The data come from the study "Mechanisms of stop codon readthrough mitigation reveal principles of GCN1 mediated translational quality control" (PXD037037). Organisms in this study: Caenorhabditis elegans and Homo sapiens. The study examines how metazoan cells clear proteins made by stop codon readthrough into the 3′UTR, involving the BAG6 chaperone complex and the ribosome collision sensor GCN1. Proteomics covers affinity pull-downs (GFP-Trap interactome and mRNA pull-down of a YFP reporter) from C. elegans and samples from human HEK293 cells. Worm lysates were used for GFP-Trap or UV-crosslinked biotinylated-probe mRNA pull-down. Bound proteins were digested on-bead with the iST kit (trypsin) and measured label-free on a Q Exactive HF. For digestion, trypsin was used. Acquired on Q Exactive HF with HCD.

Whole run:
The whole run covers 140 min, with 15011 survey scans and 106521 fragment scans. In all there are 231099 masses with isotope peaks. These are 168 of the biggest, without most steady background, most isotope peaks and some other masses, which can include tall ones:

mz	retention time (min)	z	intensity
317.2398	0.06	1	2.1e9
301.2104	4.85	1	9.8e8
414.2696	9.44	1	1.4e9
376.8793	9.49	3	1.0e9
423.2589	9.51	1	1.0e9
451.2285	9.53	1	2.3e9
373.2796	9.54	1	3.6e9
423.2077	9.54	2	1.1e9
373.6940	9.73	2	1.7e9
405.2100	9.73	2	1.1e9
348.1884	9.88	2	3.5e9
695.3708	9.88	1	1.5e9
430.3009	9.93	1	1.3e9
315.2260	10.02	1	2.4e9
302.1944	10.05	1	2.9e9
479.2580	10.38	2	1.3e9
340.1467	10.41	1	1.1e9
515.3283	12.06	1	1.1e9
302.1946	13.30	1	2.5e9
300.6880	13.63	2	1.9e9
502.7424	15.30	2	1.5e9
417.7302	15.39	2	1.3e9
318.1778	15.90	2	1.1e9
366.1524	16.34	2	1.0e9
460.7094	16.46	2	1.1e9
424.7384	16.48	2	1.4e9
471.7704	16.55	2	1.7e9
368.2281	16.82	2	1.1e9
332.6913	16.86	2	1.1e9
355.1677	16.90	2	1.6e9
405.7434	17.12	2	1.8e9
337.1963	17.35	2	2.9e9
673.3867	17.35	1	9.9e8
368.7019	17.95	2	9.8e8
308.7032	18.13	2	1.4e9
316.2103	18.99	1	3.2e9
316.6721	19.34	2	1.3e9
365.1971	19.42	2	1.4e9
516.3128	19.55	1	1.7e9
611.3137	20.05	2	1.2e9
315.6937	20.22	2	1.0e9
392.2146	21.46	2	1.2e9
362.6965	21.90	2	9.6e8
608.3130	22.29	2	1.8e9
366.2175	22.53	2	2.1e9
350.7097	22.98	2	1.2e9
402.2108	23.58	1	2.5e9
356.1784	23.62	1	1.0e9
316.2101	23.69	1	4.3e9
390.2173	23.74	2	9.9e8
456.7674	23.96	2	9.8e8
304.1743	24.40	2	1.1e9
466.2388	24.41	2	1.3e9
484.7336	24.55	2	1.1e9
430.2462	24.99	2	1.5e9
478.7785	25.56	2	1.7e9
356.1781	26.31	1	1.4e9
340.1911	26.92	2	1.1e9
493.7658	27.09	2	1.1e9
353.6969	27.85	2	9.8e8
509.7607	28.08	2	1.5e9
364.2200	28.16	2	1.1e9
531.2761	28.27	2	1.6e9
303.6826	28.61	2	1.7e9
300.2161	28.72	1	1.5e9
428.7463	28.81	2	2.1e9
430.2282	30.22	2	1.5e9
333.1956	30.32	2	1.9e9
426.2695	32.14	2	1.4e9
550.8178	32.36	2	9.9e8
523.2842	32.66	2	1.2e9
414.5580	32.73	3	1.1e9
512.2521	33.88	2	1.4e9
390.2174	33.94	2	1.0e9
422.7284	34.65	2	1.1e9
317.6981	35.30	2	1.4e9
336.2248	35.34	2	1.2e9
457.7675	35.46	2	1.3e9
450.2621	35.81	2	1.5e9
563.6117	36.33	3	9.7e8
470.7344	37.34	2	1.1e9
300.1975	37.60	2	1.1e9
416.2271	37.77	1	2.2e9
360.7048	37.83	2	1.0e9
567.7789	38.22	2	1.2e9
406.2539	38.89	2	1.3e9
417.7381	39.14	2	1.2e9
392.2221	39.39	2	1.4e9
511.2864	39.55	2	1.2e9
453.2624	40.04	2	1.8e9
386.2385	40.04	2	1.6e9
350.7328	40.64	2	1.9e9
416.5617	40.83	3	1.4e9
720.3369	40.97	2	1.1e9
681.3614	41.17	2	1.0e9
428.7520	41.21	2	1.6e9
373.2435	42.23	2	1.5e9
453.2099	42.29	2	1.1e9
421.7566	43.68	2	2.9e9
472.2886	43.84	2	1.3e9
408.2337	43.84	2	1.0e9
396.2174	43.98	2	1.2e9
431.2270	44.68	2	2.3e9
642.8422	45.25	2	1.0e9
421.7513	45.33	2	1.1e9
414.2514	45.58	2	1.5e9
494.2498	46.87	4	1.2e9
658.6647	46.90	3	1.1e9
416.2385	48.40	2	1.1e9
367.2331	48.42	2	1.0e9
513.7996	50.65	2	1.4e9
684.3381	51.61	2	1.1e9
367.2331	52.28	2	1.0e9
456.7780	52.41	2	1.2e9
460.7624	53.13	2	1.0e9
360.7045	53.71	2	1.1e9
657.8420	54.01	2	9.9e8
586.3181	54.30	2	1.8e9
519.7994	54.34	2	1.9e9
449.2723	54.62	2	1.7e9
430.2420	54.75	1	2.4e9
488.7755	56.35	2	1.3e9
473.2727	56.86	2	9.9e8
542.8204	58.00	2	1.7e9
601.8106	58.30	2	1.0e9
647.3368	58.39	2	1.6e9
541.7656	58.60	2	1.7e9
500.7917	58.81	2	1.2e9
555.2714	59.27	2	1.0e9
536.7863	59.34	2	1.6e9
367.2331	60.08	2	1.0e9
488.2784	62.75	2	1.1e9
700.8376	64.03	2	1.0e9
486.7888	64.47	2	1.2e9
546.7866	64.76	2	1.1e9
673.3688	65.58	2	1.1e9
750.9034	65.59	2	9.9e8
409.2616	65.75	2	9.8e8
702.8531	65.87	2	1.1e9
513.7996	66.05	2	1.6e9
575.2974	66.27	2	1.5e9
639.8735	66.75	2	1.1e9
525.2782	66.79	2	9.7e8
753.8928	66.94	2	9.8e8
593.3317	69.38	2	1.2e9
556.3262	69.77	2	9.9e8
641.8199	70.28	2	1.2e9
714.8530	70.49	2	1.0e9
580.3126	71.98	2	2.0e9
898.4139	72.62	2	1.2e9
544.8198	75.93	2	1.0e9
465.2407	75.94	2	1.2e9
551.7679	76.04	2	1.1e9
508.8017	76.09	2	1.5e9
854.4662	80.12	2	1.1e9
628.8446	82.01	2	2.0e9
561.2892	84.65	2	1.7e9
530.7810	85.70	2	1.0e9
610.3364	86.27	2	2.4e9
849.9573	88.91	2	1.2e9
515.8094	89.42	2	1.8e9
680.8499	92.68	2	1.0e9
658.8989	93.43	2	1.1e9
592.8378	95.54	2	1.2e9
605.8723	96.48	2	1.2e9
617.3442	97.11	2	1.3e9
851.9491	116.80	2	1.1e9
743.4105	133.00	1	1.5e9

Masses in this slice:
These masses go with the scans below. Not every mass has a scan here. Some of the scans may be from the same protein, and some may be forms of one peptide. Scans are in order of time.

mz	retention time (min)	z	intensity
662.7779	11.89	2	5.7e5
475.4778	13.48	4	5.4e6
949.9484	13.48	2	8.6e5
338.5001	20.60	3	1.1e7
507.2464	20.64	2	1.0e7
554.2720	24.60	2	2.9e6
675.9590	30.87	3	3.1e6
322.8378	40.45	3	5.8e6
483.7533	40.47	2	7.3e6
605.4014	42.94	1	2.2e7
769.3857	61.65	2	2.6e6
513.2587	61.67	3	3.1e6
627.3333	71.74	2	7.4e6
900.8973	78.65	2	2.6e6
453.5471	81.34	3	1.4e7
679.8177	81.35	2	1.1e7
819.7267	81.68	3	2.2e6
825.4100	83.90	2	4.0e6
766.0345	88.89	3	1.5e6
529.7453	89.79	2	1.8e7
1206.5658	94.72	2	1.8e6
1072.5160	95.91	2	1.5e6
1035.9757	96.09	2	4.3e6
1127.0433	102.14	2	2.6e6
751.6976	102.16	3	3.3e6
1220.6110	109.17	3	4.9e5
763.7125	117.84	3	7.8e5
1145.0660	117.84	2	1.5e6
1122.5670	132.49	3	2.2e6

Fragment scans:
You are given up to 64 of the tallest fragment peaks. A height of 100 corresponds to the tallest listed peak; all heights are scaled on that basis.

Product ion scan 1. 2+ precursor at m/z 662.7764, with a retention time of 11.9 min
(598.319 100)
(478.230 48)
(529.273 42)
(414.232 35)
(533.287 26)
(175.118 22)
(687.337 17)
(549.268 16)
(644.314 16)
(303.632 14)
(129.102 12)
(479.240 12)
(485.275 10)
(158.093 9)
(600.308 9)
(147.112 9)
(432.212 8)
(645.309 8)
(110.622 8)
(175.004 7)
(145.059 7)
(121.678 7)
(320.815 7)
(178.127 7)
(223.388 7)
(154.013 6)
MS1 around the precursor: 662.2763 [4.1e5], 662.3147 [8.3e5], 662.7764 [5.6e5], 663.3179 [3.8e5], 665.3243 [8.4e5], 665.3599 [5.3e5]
Plausible peptides:
1. GSTDEM(+15.99)SAPGAER as its M+1 isotope (confidence 0.99)
Peak labels: y1 at 175.118, y4 at 432.212, y5 at 529.273, y6 at 600.308, y7 at 687.337, b2 at 145.059, y1-NH3 at 158.093

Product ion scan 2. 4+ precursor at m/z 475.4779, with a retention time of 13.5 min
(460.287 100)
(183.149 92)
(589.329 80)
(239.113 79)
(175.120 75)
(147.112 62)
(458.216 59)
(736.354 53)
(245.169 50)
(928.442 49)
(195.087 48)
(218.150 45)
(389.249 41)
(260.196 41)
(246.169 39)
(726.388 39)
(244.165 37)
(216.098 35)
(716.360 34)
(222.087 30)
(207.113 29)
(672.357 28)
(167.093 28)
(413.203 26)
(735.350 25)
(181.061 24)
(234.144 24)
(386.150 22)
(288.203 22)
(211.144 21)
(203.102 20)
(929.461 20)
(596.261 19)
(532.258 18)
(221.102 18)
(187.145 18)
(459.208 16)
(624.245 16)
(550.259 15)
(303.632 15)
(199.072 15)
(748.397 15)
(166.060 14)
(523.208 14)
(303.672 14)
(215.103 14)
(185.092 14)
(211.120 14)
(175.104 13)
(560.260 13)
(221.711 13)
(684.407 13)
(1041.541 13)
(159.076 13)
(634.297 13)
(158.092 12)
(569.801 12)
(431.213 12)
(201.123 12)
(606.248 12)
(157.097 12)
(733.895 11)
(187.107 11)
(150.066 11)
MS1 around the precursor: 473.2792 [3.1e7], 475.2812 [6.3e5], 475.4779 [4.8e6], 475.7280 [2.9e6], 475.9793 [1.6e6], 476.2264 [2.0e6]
Plausible peptides:
1. THM(+15.99)THHPISDHEATLR (confidence 0.99)
Peak labels: y1 at 175.120, y2 at 288.203, y3 at 389.249, y4 at 460.287, y5 at 589.329, y6 at 726.388, y8 at 928.442, y9 at 1041.541, y10²⁺ at 569.801, b2 at 239.113, b3 at 386.150, b5 at 624.245, y1-NH3 at 158.092, b2-H2O at 221.102, b5-CH4SO at 560.260, b5-H2O at 606.248, b5-H2O²⁺ at 303.632, a2 at 211.120, a5 at 596.261, int. PISD at 413.203, int. HM(+15.99)TH at 523.208, int. PISDH at 550.259

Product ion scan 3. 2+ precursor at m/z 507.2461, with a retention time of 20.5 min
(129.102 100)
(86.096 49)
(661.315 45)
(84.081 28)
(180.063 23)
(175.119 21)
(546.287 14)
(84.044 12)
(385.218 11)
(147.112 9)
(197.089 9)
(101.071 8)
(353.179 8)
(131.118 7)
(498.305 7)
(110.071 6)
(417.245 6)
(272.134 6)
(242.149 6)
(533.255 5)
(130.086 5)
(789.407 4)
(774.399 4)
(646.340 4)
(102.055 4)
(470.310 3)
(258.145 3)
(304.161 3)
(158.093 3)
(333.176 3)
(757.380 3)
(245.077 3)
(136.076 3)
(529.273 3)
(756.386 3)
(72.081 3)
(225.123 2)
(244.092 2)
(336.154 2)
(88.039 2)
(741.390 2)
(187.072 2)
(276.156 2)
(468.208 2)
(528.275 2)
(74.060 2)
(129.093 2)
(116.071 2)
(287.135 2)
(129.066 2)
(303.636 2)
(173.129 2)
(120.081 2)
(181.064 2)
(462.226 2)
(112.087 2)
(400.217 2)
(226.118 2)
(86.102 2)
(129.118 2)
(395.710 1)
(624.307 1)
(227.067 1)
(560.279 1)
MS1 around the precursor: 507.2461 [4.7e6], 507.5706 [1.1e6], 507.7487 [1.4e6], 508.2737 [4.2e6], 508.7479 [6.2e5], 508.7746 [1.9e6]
Plausible peptides:
1. (-17.03)-QLQDELER (confidence 0.99)
Peak labels: y1 at 175.119, y2 at 304.161, y3 at 417.245, y4 at 546.287, y5 at 661.315, b2 at 225.123, b3 at 353.179, b4 at 468.208, y1-NH3 at 158.093, y2-NH3 at 287.135, y3-NH3 at 400.217, y4-H2O at 528.275, b3-NH3 at 336.154, a1 at 84.044, imm. L/I at 86.096, imm. D at 88.039, imm. Q at 101.071, imm. E at 102.055, imm. R-NH3 at 112.087

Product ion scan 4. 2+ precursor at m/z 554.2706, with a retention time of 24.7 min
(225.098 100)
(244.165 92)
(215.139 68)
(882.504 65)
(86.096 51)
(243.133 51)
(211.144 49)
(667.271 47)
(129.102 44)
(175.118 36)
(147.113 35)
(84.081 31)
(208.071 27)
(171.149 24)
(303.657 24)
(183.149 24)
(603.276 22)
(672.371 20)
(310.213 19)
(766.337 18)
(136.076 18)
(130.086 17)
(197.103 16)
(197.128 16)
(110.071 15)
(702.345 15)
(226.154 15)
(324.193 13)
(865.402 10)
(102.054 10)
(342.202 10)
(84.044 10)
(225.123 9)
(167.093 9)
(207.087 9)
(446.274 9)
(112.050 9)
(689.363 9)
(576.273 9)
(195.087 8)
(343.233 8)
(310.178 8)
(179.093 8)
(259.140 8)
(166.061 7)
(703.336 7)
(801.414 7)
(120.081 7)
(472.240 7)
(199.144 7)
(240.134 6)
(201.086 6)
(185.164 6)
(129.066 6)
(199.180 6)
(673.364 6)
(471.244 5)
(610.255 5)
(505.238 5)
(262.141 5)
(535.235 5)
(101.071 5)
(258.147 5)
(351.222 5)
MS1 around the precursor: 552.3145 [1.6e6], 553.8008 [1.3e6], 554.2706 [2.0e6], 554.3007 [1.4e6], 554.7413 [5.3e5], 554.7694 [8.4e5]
Plausible peptides:
1. EIVVGSNM(+15.99)DK (confidence 0.99)
Peak labels: y1 at 147.113, y2 at 262.141, y5 at 610.255, y6 at 667.271, y7 at 766.337, y8 at 865.402, b2 at 243.133, b3 at 342.202, y1-H2O at 129.102, y1-NH3 at 130.086, y6-CH4SO at 603.276, y7-CH4SO at 702.345, y8-CH4SO at 801.414, b2-H2O at 225.123, b3-H2O at 324.193, a1 at 102.054, a2 at 215.139, imm. E-H2O at 84.044, imm. K-NH3 at 84.081, imm. L/I at 86.096

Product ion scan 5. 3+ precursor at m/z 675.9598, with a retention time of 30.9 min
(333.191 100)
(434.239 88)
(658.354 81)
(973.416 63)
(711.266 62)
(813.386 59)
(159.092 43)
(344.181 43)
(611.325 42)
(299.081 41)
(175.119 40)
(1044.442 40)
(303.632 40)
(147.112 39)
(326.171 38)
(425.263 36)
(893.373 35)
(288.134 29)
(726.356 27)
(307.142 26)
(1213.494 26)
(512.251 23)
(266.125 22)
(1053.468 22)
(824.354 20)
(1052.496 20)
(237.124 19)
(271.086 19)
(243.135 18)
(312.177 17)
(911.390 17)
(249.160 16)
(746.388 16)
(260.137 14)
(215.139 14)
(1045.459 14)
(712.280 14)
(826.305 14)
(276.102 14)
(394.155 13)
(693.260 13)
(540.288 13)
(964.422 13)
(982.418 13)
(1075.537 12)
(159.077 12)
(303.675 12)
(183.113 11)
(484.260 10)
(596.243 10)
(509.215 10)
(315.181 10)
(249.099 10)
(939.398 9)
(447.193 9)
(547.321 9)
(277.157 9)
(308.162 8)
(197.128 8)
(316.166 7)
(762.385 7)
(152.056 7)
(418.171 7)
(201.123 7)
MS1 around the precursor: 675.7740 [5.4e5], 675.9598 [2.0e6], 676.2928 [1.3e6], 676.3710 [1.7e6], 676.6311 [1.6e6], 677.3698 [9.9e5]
Plausible peptides:
1. HQQDSDLSAAC(+57.02)SDADLHR (confidence 0.99)
Peak labels: y1 at 175.119, y2 at 312.177, y3 at 425.263, y4 at 540.288, y5 at 611.325, y6 at 726.356, y7 at 813.386, y8 at 973.416, y9 at 1044.442, b2 at 266.125, b4 at 509.215, b5 at 596.243, b6 at 711.266, b7 at 824.354, b8 at 911.390, b9 at 982.418, b10 at 1053.468, b11 at 1213.494, b2-NH3 at 249.099, b6-H2O at 693.260, b8-H2O at 893.373, b8-H2O²⁺ at 447.193, b9-H2O at 964.422

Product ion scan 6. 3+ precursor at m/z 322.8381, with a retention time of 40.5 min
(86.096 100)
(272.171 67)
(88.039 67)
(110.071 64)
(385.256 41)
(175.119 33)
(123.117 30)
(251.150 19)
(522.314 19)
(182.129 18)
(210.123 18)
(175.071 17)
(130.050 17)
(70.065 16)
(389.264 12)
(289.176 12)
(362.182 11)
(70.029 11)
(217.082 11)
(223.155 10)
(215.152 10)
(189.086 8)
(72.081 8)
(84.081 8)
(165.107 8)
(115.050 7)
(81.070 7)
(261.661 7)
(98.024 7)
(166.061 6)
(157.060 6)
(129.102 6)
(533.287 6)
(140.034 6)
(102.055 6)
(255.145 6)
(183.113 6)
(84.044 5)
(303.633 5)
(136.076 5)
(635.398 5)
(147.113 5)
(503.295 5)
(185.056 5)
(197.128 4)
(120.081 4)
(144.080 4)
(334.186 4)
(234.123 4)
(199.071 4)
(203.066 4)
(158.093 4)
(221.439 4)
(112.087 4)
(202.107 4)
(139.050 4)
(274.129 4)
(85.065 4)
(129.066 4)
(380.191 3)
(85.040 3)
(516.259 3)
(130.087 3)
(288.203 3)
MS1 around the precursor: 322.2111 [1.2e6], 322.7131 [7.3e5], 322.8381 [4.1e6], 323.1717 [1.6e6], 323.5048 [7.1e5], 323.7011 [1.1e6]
Plausible peptides:
1. DSELHLPR (confidence 0.98)
Peak labels: y1 at 175.119, y2 at 272.171, y3 at 385.256, y4 at 522.314, y4²⁺ at 261.661, y5 at 635.398, b2 at 203.066, y1-NH3 at 158.093, y2-NH3 at 255.145, b2-H2O at 185.056, a1 at 88.039, a2 at 175.071, int. SE-CO at 189.086, int. SE-H2O at 199.071, int. SE at 217.082, int. LH-CO at 223.155, int. LH at 251.150, int. ELH-H2O at 362.182, int. ELH at 380.191, imm. P at 70.065, imm. E-H2O at 84.044, imm. L/I at 86.096, imm. E at 102.055, imm. H at 110.071, imm. R-NH3 at 112.087

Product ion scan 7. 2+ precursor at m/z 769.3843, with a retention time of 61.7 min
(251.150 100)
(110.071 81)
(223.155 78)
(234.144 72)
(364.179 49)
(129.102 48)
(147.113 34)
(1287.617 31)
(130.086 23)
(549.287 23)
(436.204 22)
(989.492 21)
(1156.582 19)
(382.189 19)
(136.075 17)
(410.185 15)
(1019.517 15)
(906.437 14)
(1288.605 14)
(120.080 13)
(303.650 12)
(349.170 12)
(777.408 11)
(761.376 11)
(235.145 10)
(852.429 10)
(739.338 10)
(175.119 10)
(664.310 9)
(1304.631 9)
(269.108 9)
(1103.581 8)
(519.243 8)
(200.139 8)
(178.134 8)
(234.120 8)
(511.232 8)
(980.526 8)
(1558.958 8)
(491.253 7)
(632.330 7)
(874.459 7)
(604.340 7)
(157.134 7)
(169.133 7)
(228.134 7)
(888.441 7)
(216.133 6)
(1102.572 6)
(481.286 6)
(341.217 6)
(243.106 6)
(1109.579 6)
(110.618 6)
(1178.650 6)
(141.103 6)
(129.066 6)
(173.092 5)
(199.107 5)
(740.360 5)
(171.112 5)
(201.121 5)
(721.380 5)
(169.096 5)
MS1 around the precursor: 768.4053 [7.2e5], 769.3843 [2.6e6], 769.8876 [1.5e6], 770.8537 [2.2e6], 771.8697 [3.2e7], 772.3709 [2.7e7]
Plausible peptides:
1. HLMHLELDISDSK (confidence 0.99)
Peak labels: y1 at 147.113, y2 at 234.144, y3 at 349.170, y4 at 436.204, y5 at 549.287, y6 at 664.310, y7 at 777.408, y8 at 906.437, y9 at 1019.517, y10 at 1156.582, y11 at 1287.617, b2 at 251.150, b3 at 382.189, b4 at 519.243, b5 at 632.330, b6 at 761.376, b7 at 874.459, b8 at 989.492, b9 at 1102.572, b11 at 1304.631, y1-H2O at 129.102, y1-NH3 at 130.086, y2-H2O at 216.133, y8-H2O at 888.441, b3-H2O at 364.179, a2 at 223.155, a4 at 491.253, a5 at 604.340, int. IS at 201.121, int. MH at 269.108, int. MHLE at 511.232, imm. H at 110.071, b9 isotope at 1103.581

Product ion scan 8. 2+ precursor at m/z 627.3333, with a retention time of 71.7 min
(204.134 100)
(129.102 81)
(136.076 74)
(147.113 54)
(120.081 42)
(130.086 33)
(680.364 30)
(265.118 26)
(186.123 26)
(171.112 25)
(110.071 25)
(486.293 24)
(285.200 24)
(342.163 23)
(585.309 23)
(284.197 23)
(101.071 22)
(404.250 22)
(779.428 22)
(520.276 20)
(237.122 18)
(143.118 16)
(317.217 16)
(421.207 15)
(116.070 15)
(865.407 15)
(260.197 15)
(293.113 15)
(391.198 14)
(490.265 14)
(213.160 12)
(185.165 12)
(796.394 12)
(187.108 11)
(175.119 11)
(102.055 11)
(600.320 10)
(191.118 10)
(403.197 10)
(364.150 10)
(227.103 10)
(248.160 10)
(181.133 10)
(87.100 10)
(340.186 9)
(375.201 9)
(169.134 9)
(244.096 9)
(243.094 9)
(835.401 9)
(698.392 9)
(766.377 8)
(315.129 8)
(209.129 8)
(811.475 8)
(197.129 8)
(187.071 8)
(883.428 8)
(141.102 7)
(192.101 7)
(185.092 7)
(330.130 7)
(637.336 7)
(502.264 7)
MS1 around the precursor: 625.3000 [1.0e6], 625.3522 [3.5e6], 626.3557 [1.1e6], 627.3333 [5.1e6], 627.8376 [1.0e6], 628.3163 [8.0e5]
Plausible peptides:
1. MKEIAEAYLGK as its M+1 isotope (confidence 0.40)
2. ADQLDHLNVTK (confidence 0.25)
Peak labels, assuming the first: y1 at 147.113, y2 at 204.134, y3 at 317.217, y6 at 680.364, b4 at 502.264, y1-H2O at 129.102, y1-NH3 at 130.086, y2-H2O at 186.123, y2-NH3 at 187.108, int. EAY at 364.150, imm. E at 102.055, imm. Y at 136.076

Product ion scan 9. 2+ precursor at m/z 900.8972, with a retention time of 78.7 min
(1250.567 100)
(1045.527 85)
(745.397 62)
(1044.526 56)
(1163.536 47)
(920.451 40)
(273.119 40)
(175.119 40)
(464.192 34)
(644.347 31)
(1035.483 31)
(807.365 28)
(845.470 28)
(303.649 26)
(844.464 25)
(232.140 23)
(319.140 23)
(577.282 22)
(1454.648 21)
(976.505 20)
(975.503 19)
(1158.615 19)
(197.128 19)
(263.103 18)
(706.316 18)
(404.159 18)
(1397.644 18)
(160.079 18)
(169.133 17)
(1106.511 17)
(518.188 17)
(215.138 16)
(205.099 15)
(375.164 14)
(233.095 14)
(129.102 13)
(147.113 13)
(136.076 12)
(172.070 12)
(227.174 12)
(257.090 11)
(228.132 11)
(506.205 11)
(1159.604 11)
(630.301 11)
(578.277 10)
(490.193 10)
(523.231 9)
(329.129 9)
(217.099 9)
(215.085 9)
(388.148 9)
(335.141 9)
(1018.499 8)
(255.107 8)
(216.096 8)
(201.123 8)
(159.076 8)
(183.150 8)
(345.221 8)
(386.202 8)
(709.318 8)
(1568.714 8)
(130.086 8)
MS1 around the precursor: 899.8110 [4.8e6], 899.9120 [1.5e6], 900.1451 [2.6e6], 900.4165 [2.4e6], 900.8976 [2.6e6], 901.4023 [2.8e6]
Plausible peptides:
1. MTNGFSGADLTEIC(+57.02)Q(+0.98)R (confidence 0.99)
Peak labels: y1 at 175.119, y3 at 464.192, y4 at 577.282, y5 at 706.316, y6 at 807.365, y7 at 920.451, y8 at 1035.483, y9 at 1106.511, y10 at 1163.536, y11 at 1250.567, y12 at 1397.644, y13 at 1454.648, y14 at 1568.714, b2 at 233.095, b4 at 404.159, b2-H2O at 215.085, b3-H2O at 329.129, a2 at 205.099, a3 at 319.140, int. SGA at 216.096, int. TNG-H2O at 255.107, int. TNG at 273.119

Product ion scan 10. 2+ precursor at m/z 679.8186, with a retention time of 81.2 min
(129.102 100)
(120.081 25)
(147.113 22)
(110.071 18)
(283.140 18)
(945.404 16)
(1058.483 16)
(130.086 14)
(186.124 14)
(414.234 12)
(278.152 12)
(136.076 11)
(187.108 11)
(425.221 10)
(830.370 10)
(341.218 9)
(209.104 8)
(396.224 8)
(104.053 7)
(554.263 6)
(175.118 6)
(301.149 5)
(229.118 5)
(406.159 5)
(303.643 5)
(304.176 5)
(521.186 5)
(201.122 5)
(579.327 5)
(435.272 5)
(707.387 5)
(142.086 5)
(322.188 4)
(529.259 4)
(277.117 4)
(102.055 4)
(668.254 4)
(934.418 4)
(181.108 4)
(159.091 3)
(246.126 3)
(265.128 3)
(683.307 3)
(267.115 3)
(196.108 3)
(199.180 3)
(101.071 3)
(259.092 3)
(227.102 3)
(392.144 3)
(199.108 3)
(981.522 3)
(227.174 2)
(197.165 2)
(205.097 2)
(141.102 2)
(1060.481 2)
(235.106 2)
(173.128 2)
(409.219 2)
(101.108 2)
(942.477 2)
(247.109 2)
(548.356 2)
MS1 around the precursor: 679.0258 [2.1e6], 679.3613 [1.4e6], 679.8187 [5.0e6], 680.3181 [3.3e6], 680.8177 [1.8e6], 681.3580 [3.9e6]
Plausible peptides:
1. DGKLDFEEFMK (confidence 0.99)
Peak labels: y1 at 147.113, y2 at 278.152, y3 at 425.221, y4 at 554.263, y5 at 683.307, y6 at 830.370, y7 at 945.404, y8 at 1058.483, b3 at 301.149, b4 at 414.234, b5 at 529.259, b8 at 934.418, y1-H2O at 129.102, y1-NH3 at 130.086, b3-H2O at 283.140, b4-H2O at 396.224, int. DFE at 392.144, int. FEE at 406.159, int. DFEE at 521.186, imm. K at 101.108, imm. E at 102.055, imm. M at 104.053, imm. F at 120.081

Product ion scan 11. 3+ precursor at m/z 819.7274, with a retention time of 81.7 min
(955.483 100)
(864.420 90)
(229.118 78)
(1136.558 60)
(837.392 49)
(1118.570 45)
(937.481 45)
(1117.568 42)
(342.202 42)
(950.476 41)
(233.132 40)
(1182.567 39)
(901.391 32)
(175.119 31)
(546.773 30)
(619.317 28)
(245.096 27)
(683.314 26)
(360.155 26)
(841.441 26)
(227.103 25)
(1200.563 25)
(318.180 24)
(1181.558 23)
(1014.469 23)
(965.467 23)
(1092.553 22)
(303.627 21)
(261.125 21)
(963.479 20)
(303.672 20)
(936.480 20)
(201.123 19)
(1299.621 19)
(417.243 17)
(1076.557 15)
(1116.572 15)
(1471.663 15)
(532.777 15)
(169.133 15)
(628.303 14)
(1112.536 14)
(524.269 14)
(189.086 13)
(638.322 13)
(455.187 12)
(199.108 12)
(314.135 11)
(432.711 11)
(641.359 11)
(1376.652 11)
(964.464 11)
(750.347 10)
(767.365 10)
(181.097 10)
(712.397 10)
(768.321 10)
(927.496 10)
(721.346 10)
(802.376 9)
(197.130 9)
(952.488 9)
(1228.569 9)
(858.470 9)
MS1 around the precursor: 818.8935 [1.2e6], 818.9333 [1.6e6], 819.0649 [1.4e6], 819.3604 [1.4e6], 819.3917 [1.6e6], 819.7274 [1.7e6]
Plausible peptides:
1. RLEIEAENHYWLSMPYM(+15.99)TR as its M+2 isotope (confidence 0.95)
Peak labels: y1 at 175.119, y5 at 683.314, y7 at 901.391, y8 at 1014.469, y9 at 1200.563, b5 at 641.359, b6 at 712.397, b7 at 841.441, b8 at 955.483, b9 at 1092.553, b9²⁺ at 546.773, b10²⁺ at 628.303, b11²⁺ at 721.346, y5-CH4SO at 619.317, y7-CH4SO at 837.392, y8-CH4SO at 950.476, y9-CH4SO at 1136.558, y10-CH4SO at 1299.621, b8-H2O at 937.481

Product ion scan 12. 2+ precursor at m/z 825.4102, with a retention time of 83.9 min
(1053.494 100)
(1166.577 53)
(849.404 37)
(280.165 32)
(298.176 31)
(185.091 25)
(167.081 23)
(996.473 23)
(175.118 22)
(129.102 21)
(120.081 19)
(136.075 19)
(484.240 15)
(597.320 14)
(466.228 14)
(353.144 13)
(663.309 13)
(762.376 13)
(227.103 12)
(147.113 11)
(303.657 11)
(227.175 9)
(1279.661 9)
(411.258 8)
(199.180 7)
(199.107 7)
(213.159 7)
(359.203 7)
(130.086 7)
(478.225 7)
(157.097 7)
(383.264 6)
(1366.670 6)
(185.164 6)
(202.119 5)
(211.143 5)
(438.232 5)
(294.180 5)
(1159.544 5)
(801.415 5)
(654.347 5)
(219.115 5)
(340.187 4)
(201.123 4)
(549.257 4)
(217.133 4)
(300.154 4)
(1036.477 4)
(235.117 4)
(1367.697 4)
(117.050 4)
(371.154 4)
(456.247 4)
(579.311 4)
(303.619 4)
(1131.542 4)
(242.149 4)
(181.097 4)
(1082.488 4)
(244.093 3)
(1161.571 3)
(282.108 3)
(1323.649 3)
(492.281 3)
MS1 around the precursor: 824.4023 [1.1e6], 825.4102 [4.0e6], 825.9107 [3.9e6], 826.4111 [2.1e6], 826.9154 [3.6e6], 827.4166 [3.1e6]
Plausible peptides:
1. ADPSLLGFSVNASSER (confidence 0.99)
Peak labels: y1 at 175.118, y4 at 478.225, y5 at 549.257, y6 at 663.309, y7 at 762.376, y8 at 849.404, y9 at 996.473, y10 at 1053.494, y11 at 1166.577, y12 at 1279.661, b4 at 371.154, b5 at 484.240, b6 at 597.320, b7 at 654.347, b8 at 801.415, y10-NH3 at 1036.477, b4-H2O at 353.144, b5-H2O at 466.228, b6-H2O at 579.311, a5 at 456.247, int. PS-CO at 157.097, int. PS-H2O at 167.081, int. PS at 185.091, int. LL-CO at 199.180, int. SL at 201.123, int. LL at 227.175, int. PSL-H2O at 280.165, int. PSL at 298.176, int. PSLL at 411.258, imm. F at 120.081

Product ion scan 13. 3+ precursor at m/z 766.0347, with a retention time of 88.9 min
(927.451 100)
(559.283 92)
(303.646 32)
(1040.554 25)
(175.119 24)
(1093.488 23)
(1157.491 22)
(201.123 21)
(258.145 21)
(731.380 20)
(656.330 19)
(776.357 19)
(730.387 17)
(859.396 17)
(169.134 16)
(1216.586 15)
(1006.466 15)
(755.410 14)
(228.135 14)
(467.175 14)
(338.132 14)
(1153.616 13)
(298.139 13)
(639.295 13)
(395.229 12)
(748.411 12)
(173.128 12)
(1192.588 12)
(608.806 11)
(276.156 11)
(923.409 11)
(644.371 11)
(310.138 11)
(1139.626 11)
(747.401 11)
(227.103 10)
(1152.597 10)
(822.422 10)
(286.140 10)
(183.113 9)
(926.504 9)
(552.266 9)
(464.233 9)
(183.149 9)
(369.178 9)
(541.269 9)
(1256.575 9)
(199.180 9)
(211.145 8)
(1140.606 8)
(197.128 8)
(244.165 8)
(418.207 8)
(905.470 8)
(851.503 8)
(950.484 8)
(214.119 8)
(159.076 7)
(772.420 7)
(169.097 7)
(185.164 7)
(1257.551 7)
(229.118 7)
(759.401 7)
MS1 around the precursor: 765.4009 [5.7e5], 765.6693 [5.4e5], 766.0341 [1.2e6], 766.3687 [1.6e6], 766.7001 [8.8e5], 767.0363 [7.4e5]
Plausible peptides:
1. SRVTDPVGDIVSFM(+15.99)HSFEEK (confidence 0.99)
Peak labels: y2 at 276.156, y4 at 552.266, y5 at 639.295, y6 at 776.357, y7 at 923.409, y9 at 1157.491, y10 at 1256.575, b5 at 559.283, b6 at 656.330, b7 at 755.410, b9 at 927.451, b9²⁺ at 464.233, b10 at 1040.554, b11 at 1139.626, y2-H2O at 258.145, y7-CH4SO at 859.396, y8-CH4SO at 1006.466, b4-NH3²⁺ at 214.119, b5-H2O at 541.269, int. PV-CO at 169.134, int. VT-CO at 173.128, int. VT-H2O at 183.113, int. PV at 197.128, int. VT at 201.123, int. DI at 229.118, int. GDI at 286.140, int. DPVG at 369.178

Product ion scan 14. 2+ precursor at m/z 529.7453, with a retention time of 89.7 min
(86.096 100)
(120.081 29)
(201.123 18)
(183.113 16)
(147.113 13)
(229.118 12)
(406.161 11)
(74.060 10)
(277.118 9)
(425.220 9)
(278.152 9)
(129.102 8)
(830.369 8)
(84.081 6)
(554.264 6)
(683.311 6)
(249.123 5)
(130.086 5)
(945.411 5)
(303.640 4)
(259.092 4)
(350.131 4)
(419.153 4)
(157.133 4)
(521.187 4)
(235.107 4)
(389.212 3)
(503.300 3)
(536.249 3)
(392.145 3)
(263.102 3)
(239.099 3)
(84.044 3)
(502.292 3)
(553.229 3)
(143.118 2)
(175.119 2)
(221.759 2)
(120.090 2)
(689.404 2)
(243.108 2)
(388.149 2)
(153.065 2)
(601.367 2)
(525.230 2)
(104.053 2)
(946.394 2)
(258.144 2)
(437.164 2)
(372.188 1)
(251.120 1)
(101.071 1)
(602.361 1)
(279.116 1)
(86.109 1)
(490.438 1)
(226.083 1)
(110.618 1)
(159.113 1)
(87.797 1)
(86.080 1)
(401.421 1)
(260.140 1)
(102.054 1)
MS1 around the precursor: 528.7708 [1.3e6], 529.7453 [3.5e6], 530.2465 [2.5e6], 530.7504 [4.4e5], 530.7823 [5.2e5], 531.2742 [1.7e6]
Against scan 10, this peptide measures about 300.15 Da lighter. Shared peaks include that scan's y1, y2, y3, y4, y5, y6 and y7. Shifted by that mass: that scan's b5 to 229.118 (b2 here).
Plausible peptides:
1. LDFEEFMK (confidence 0.99)
Peak labels: y1 at 147.113, y2 at 278.152, y3 at 425.220, y4 at 554.264, y5 at 683.311, y6 at 830.369, y7 at 945.411, b2 at 229.118, y1-H2O at 129.102, y1-NH3 at 130.086, y4-H2O at 536.249, a2 at 201.123, int. DF-CO at 235.107, int. FE-CO at 249.123, int. FM-CO at 251.120, int. EE at 259.092, int. DF at 263.102, int. FE at 277.118, int. FM at 279.116, int. FEE-H2O at 388.149, int. DFE at 392.145, int. FEE at 406.161, int. DFEE at 521.187, int. FEEF at 553.229, imm. E-H2O at 84.044, imm. K-NH3 at 84.081, imm. L/I at 86.096, imm. E at 102.054, imm. M at 104.053, imm. F at 120.081

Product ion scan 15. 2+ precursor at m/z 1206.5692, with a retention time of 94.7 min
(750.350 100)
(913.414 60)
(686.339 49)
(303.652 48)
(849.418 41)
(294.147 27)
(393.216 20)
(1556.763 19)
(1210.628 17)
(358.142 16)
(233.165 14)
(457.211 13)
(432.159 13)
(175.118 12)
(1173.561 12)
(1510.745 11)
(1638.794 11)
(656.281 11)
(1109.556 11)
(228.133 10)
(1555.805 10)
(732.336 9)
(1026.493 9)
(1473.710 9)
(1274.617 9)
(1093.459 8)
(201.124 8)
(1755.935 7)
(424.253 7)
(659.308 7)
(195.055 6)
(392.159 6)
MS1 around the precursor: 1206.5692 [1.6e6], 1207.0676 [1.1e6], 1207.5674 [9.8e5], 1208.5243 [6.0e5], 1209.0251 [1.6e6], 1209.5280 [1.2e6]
Plausible peptides:
1. FISGSM(+15.99)AGATAQTFIYPMEVM(+15.99)K (confidence 0.90)
Peak labels: y2 at 294.147, y3 at 393.216, y6 at 750.350, y7 at 913.414, y8 at 1026.493, y9 at 1173.561, y10 at 1274.617, y12 at 1473.710, y6-H2O at 732.336, y7-CH4SO at 849.418, a2 at 233.165, int. IS at 201.124, int. PME at 358.142, int. PMEV at 457.211

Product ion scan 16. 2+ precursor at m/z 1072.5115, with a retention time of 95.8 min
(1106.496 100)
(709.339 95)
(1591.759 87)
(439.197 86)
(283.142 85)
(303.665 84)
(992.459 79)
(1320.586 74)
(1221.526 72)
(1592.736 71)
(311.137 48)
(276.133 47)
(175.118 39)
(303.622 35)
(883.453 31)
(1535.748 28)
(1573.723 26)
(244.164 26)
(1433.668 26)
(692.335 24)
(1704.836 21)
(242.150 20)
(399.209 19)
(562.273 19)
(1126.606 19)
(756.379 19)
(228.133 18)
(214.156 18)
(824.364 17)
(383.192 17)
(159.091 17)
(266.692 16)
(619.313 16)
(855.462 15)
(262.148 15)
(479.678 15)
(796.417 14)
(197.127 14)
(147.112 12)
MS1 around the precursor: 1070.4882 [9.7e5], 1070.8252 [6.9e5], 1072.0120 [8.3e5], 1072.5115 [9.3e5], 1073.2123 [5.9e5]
Plausible peptides: unknown

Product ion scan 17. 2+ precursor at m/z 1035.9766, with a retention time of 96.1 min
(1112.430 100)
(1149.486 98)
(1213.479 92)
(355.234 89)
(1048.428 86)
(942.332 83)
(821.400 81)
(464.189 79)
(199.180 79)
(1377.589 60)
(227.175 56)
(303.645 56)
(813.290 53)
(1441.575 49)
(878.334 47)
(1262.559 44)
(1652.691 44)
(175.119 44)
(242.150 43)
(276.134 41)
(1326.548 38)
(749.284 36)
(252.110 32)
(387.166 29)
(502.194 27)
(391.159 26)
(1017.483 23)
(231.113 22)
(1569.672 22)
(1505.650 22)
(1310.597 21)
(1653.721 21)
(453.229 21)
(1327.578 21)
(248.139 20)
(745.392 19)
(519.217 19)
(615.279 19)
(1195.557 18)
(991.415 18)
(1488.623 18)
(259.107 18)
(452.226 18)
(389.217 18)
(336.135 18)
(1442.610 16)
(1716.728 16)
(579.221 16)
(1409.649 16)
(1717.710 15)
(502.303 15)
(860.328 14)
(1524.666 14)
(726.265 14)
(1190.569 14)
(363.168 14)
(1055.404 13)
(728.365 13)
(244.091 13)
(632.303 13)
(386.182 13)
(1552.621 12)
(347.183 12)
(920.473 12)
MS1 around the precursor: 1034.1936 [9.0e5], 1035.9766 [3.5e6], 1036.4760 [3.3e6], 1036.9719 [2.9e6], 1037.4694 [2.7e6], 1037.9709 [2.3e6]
Plausible peptides:
1. LLQFQDLTGIESM(+15.99)DQ(+0.98)C(+57.02)R (confidence 0.99)
Peak labels: y1 at 175.119, y3 at 464.189, y4 at 579.221, y5 at 726.265, y6 at 813.290, y7 at 942.332, y8 at 1055.404, y9 at 1112.430, y10 at 1213.479, y11 at 1326.548, y12 at 1441.575, y13 at 1569.672, y14 at 1716.728, b2 at 227.175, b3 at 355.234, b4 at 502.303, b6 at 745.392, y6-CH4SO at 749.284, y7-CH4SO at 878.334, y8-CH4SO at 991.415, y10-CH4SO at 1149.486, y12-CH4SO at 1377.589, y13-CH4SO at 1505.650, y13-NH3 at 1552.621, b6-NH3 at 728.365, a2 at 199.180, int. LQ at 242.150, int. QD at 244.091, int. QF-CO at 248.139, int. QF at 276.134, int. LQF at 389.217, int. FQD at 391.159, int. QFQD at 519.217

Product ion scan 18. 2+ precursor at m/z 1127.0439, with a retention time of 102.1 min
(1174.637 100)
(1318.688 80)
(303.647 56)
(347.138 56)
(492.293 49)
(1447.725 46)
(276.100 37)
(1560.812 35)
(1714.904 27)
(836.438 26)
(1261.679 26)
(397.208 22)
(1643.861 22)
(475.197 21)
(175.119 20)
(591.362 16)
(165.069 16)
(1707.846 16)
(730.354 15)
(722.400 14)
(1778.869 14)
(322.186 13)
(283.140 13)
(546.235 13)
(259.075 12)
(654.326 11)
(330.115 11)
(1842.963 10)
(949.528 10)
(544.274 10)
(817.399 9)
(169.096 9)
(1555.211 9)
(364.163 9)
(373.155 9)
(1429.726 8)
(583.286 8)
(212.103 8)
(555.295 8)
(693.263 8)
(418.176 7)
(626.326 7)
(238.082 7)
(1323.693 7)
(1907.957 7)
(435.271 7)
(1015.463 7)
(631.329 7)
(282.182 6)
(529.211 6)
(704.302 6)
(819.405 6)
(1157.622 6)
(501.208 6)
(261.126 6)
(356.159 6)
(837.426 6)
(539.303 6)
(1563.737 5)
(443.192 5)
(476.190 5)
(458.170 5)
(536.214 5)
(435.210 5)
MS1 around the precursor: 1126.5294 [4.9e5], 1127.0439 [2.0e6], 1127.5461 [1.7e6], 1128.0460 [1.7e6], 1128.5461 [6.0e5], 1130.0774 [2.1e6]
Plausible peptides:
1. M(+15.99)QAQAM(+15.99)LEGSPQLNMVGLFR (confidence 0.99)
Peak labels: y1 at 175.119, y2 at 322.186, y3 at 435.271, y4 at 492.293, y5 at 591.362, y6 at 722.400, y7 at 836.438, y8 at 949.528, y10 at 1174.637, y11 at 1261.679, y11²⁺ at 631.329, y12 at 1318.688, y13 at 1447.725, y14 at 1560.812, y15 at 1707.846, y16 at 1778.869, b2 at 276.100, b3 at 347.138, b4 at 475.197, b5 at 546.235, b6 at 693.263, y7-NH3 at 819.405, y10-NH3 at 1157.622, y13-H2O at 1429.726, y15-CH4SO at 1643.861, b2-CH4SO at 212.103, b2-NH3 at 259.075, b3-CH4SO at 283.140, b3-NH3 at 330.115, b4-NH3 at 458.170, b5-NH3 at 529.211, int. M(+15.99)L at 261.126, int. AQAM(+15.99) at 418.176

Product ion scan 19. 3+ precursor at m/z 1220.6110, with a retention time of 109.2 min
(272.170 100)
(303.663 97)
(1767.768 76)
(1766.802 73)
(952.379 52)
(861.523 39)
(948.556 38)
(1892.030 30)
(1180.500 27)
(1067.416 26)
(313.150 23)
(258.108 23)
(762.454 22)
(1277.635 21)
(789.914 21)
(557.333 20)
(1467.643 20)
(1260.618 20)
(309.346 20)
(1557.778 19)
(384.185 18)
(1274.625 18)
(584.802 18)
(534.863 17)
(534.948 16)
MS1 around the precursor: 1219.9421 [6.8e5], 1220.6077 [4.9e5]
Plausible peptides:
1. NRPPIAIVSPQ(+0.98)FQEISLPTTSTVIDGSQSTDDDK as its M+2 isotope (confidence 0.45)
2. NRPPIAIVSPQFQ(+0.98)EISLPTTSTVIDGSQSTDDDK as its M+2 isotope (confidence 0.40)
Peak labels, assuming the first: y9 at 952.379, y10 at 1067.416, y11 at 1180.500, y14 at 1467.643, y17 at 1766.802, b7 at 762.454, b8 at 861.523, b9 at 948.556, b14²⁺ at 789.914, b17 at 1892.030, int. QE at 258.108

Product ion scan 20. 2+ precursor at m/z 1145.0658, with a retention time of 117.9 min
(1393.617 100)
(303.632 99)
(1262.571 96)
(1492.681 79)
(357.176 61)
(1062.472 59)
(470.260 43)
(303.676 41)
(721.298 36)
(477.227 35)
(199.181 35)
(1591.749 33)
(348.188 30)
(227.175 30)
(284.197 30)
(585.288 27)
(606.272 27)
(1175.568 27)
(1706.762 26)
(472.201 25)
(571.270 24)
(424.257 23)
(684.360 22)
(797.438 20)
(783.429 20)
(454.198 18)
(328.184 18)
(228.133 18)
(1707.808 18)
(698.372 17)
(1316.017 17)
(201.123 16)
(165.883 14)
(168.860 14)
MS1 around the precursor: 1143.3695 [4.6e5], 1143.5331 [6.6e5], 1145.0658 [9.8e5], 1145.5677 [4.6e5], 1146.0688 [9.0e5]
Plausible peptides:
1. ILGADLDVVMSLNNLDEESNK (confidence 0.99)
Peak labels: y3 at 348.188, y4 at 477.227, y5 at 606.272, y6 at 721.298, y9 at 1062.472, y10 at 1175.568, y11 at 1262.571, y12 at 1393.617, y13 at 1492.681, y14 at 1591.749, y15 at 1706.762, b2 at 227.175, b3 at 284.197, b5 at 470.260, b7 at 698.372, b8 at 797.438, a2 at 199.181, int. SL at 201.123, int. LN at 228.133, int. LDV at 328.184, int. LGAD at 357.176, int. NLDE at 472.201

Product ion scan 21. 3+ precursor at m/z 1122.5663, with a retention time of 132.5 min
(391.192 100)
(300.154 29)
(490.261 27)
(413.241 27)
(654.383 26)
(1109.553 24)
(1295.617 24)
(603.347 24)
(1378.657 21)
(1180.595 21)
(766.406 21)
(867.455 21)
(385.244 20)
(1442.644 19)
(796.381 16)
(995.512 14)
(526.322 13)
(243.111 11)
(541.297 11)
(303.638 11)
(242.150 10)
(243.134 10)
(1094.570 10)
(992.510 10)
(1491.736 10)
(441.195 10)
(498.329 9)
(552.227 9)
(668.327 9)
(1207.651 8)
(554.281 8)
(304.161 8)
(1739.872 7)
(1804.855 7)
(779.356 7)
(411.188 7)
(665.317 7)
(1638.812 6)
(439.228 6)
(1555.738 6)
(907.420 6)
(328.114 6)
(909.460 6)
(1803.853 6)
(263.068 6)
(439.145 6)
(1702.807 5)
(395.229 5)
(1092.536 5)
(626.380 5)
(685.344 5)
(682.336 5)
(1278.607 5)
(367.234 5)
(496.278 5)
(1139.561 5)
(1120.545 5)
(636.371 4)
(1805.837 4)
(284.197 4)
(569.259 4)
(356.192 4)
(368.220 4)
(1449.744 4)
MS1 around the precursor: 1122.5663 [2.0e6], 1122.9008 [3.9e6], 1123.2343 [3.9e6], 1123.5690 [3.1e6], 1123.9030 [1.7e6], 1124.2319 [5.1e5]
Plausible peptides:
1. LEGLIQPDDLINQLTFIM(+15.99)DANQTYLVSER (confidence 0.99)
Peak labels: y2 at 304.161, y3 at 391.192, y4 at 490.261, y5 at 603.347, y6 at 766.406, y7 at 867.455, y8 at 995.512, y9 at 1109.553, y10 at 1180.595, y11 at 1295.617, y12 at 1442.644, y13 at 1555.738, y14 at 1702.807, y15 at 1803.853, b2 at 243.134, b3 at 300.154, b4 at 413.241, b5 at 526.322, b6 at 654.383, b10 at 1094.570, b11 at 1207.651, b13 at 1449.744, y9-NH3 at 1092.536, y12-CH4SO at 1378.657, y13-CH4SO at 1491.736, y14-CH4SO at 1638.812, b4-H2O at 395.229, b6-H2O at 636.371, a4 at 385.244, a5 at 498.329, int. IQ at 242.150, int. M(+15.99)D at 263.068, int. GLI at 284.197, int. PDD at 328.114, int. INQ at 356.192, int. PDDL at 441.195, int. PDDLI at 554.281, int. PDDLIN at 668.327, y15 isotope at 1804.855

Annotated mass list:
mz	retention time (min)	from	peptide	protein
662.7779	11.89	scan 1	GSTDEM(+15.99)SAPGAER as its M+1 isotope	USP42
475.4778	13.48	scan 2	THM(+15.99)THHPISDHEATLR	HLA-A (or a close relative)
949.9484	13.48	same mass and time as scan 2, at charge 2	THM(+15.99)THHPISDHEATLR	HLA-A (or a close relative)
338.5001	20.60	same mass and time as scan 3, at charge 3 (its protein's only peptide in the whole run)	(-17.03)-QLQDELER	BICDL1 (rests on one peptide)
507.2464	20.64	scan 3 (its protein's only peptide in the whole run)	(-17.03)-QLQDELER	BICDL1 (rests on one peptide)
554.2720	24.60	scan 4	EIVVGSNM(+15.99)DK	CDK11B (or a close relative)
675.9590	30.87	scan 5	HQQDSDLSAAC(+57.02)SDADLHR	USP42
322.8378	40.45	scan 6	DSELHLPR	USP42 (or a close relative)
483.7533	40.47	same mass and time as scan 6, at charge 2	DSELHLPR	USP42 (or a close relative)
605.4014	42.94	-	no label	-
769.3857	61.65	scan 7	HLMHLELDISDSK	POR
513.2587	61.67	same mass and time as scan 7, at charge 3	HLMHLELDISDSK	POR
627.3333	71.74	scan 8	MKEIAEAYLGK as its M+1 isotope (only a guess)	-
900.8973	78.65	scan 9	MTNGFSGADLTEIC(+57.02)Q(+0.98)R	VCP
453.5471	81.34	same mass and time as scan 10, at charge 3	DGKLDFEEFMK	SLC25A24
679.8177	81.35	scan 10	DGKLDFEEFMK	SLC25A24
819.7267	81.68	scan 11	RLEIEAENHYWLSMPYM(+15.99)TR as its M+2 isotope	MRPL57
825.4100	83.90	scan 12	ADPSLLGFSVNASSER	GIGYF2
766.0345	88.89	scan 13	SRVTDPVGDIVSFM(+15.99)HSFEEK	FAF2
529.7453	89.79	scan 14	LDFEEFMK	SLC25A24
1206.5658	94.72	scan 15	FISGSM(+15.99)AGATAQTFIYPMEVM(+15.99)K	SLC25A24
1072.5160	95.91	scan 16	no label	-
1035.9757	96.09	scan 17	LLQFQDLTGIESM(+15.99)DQ(+0.98)C(+57.02)R	FAF2
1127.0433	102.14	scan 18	M(+15.99)QAQAM(+15.99)LEGSPQLNMVGLFR	SLC25A24
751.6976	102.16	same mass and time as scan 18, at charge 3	M(+15.99)QAQAM(+15.99)LEGSPQLNMVGLFR	SLC25A24
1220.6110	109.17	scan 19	NRPPIAIVSPQ(+0.98)FQEISLPTTSTVIDGSQSTDDDK as its M+2 isotope (uncertain)	KIAA0319L
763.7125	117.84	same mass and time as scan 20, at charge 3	ILGADLDVVMSLNNLDEESNK	POR
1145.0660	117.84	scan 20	ILGADLDVVMSLNNLDEESNK	POR
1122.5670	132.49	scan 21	LEGLIQPDDLINQLTFIM(+15.99)DANQTYLVSER	FAF2

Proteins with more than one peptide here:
- Scans 1, 5 and 6: 3 peptides of Ubiquitin carboxyl-terminal hydrolase 42 (USP42, Q9H9J4, Homo sapiens). These scans cover residues 728-740, 1215-1232 and 1253-1260 of its 1324 residues. 1 of the peptides could also come from a close relative.
- Scans 7 and 20: 2 peptides of NADPH--cytochrome P450 reductase (POR, P16435, Homo sapiens). These scans cover residues 299-311 and 337-357 of its 677 residues.
- Scans 10, 14, 15 and 18: 4 peptides of Mitochondrial adenyl nucleotide antiporter SLC25A24 (SLC25A24, Q6NUK1, Homo sapiens). These scans cover residues 72-82, 292-313 and 413-432 of its 477 residues.
- Scans 13, 17 and 21: 3 peptides of FAS-associated factor 2 (FAF2, Q96CS3, Homo sapiens). These scans cover residues 17-33, 127-146 and 249-277 of its 445 residues.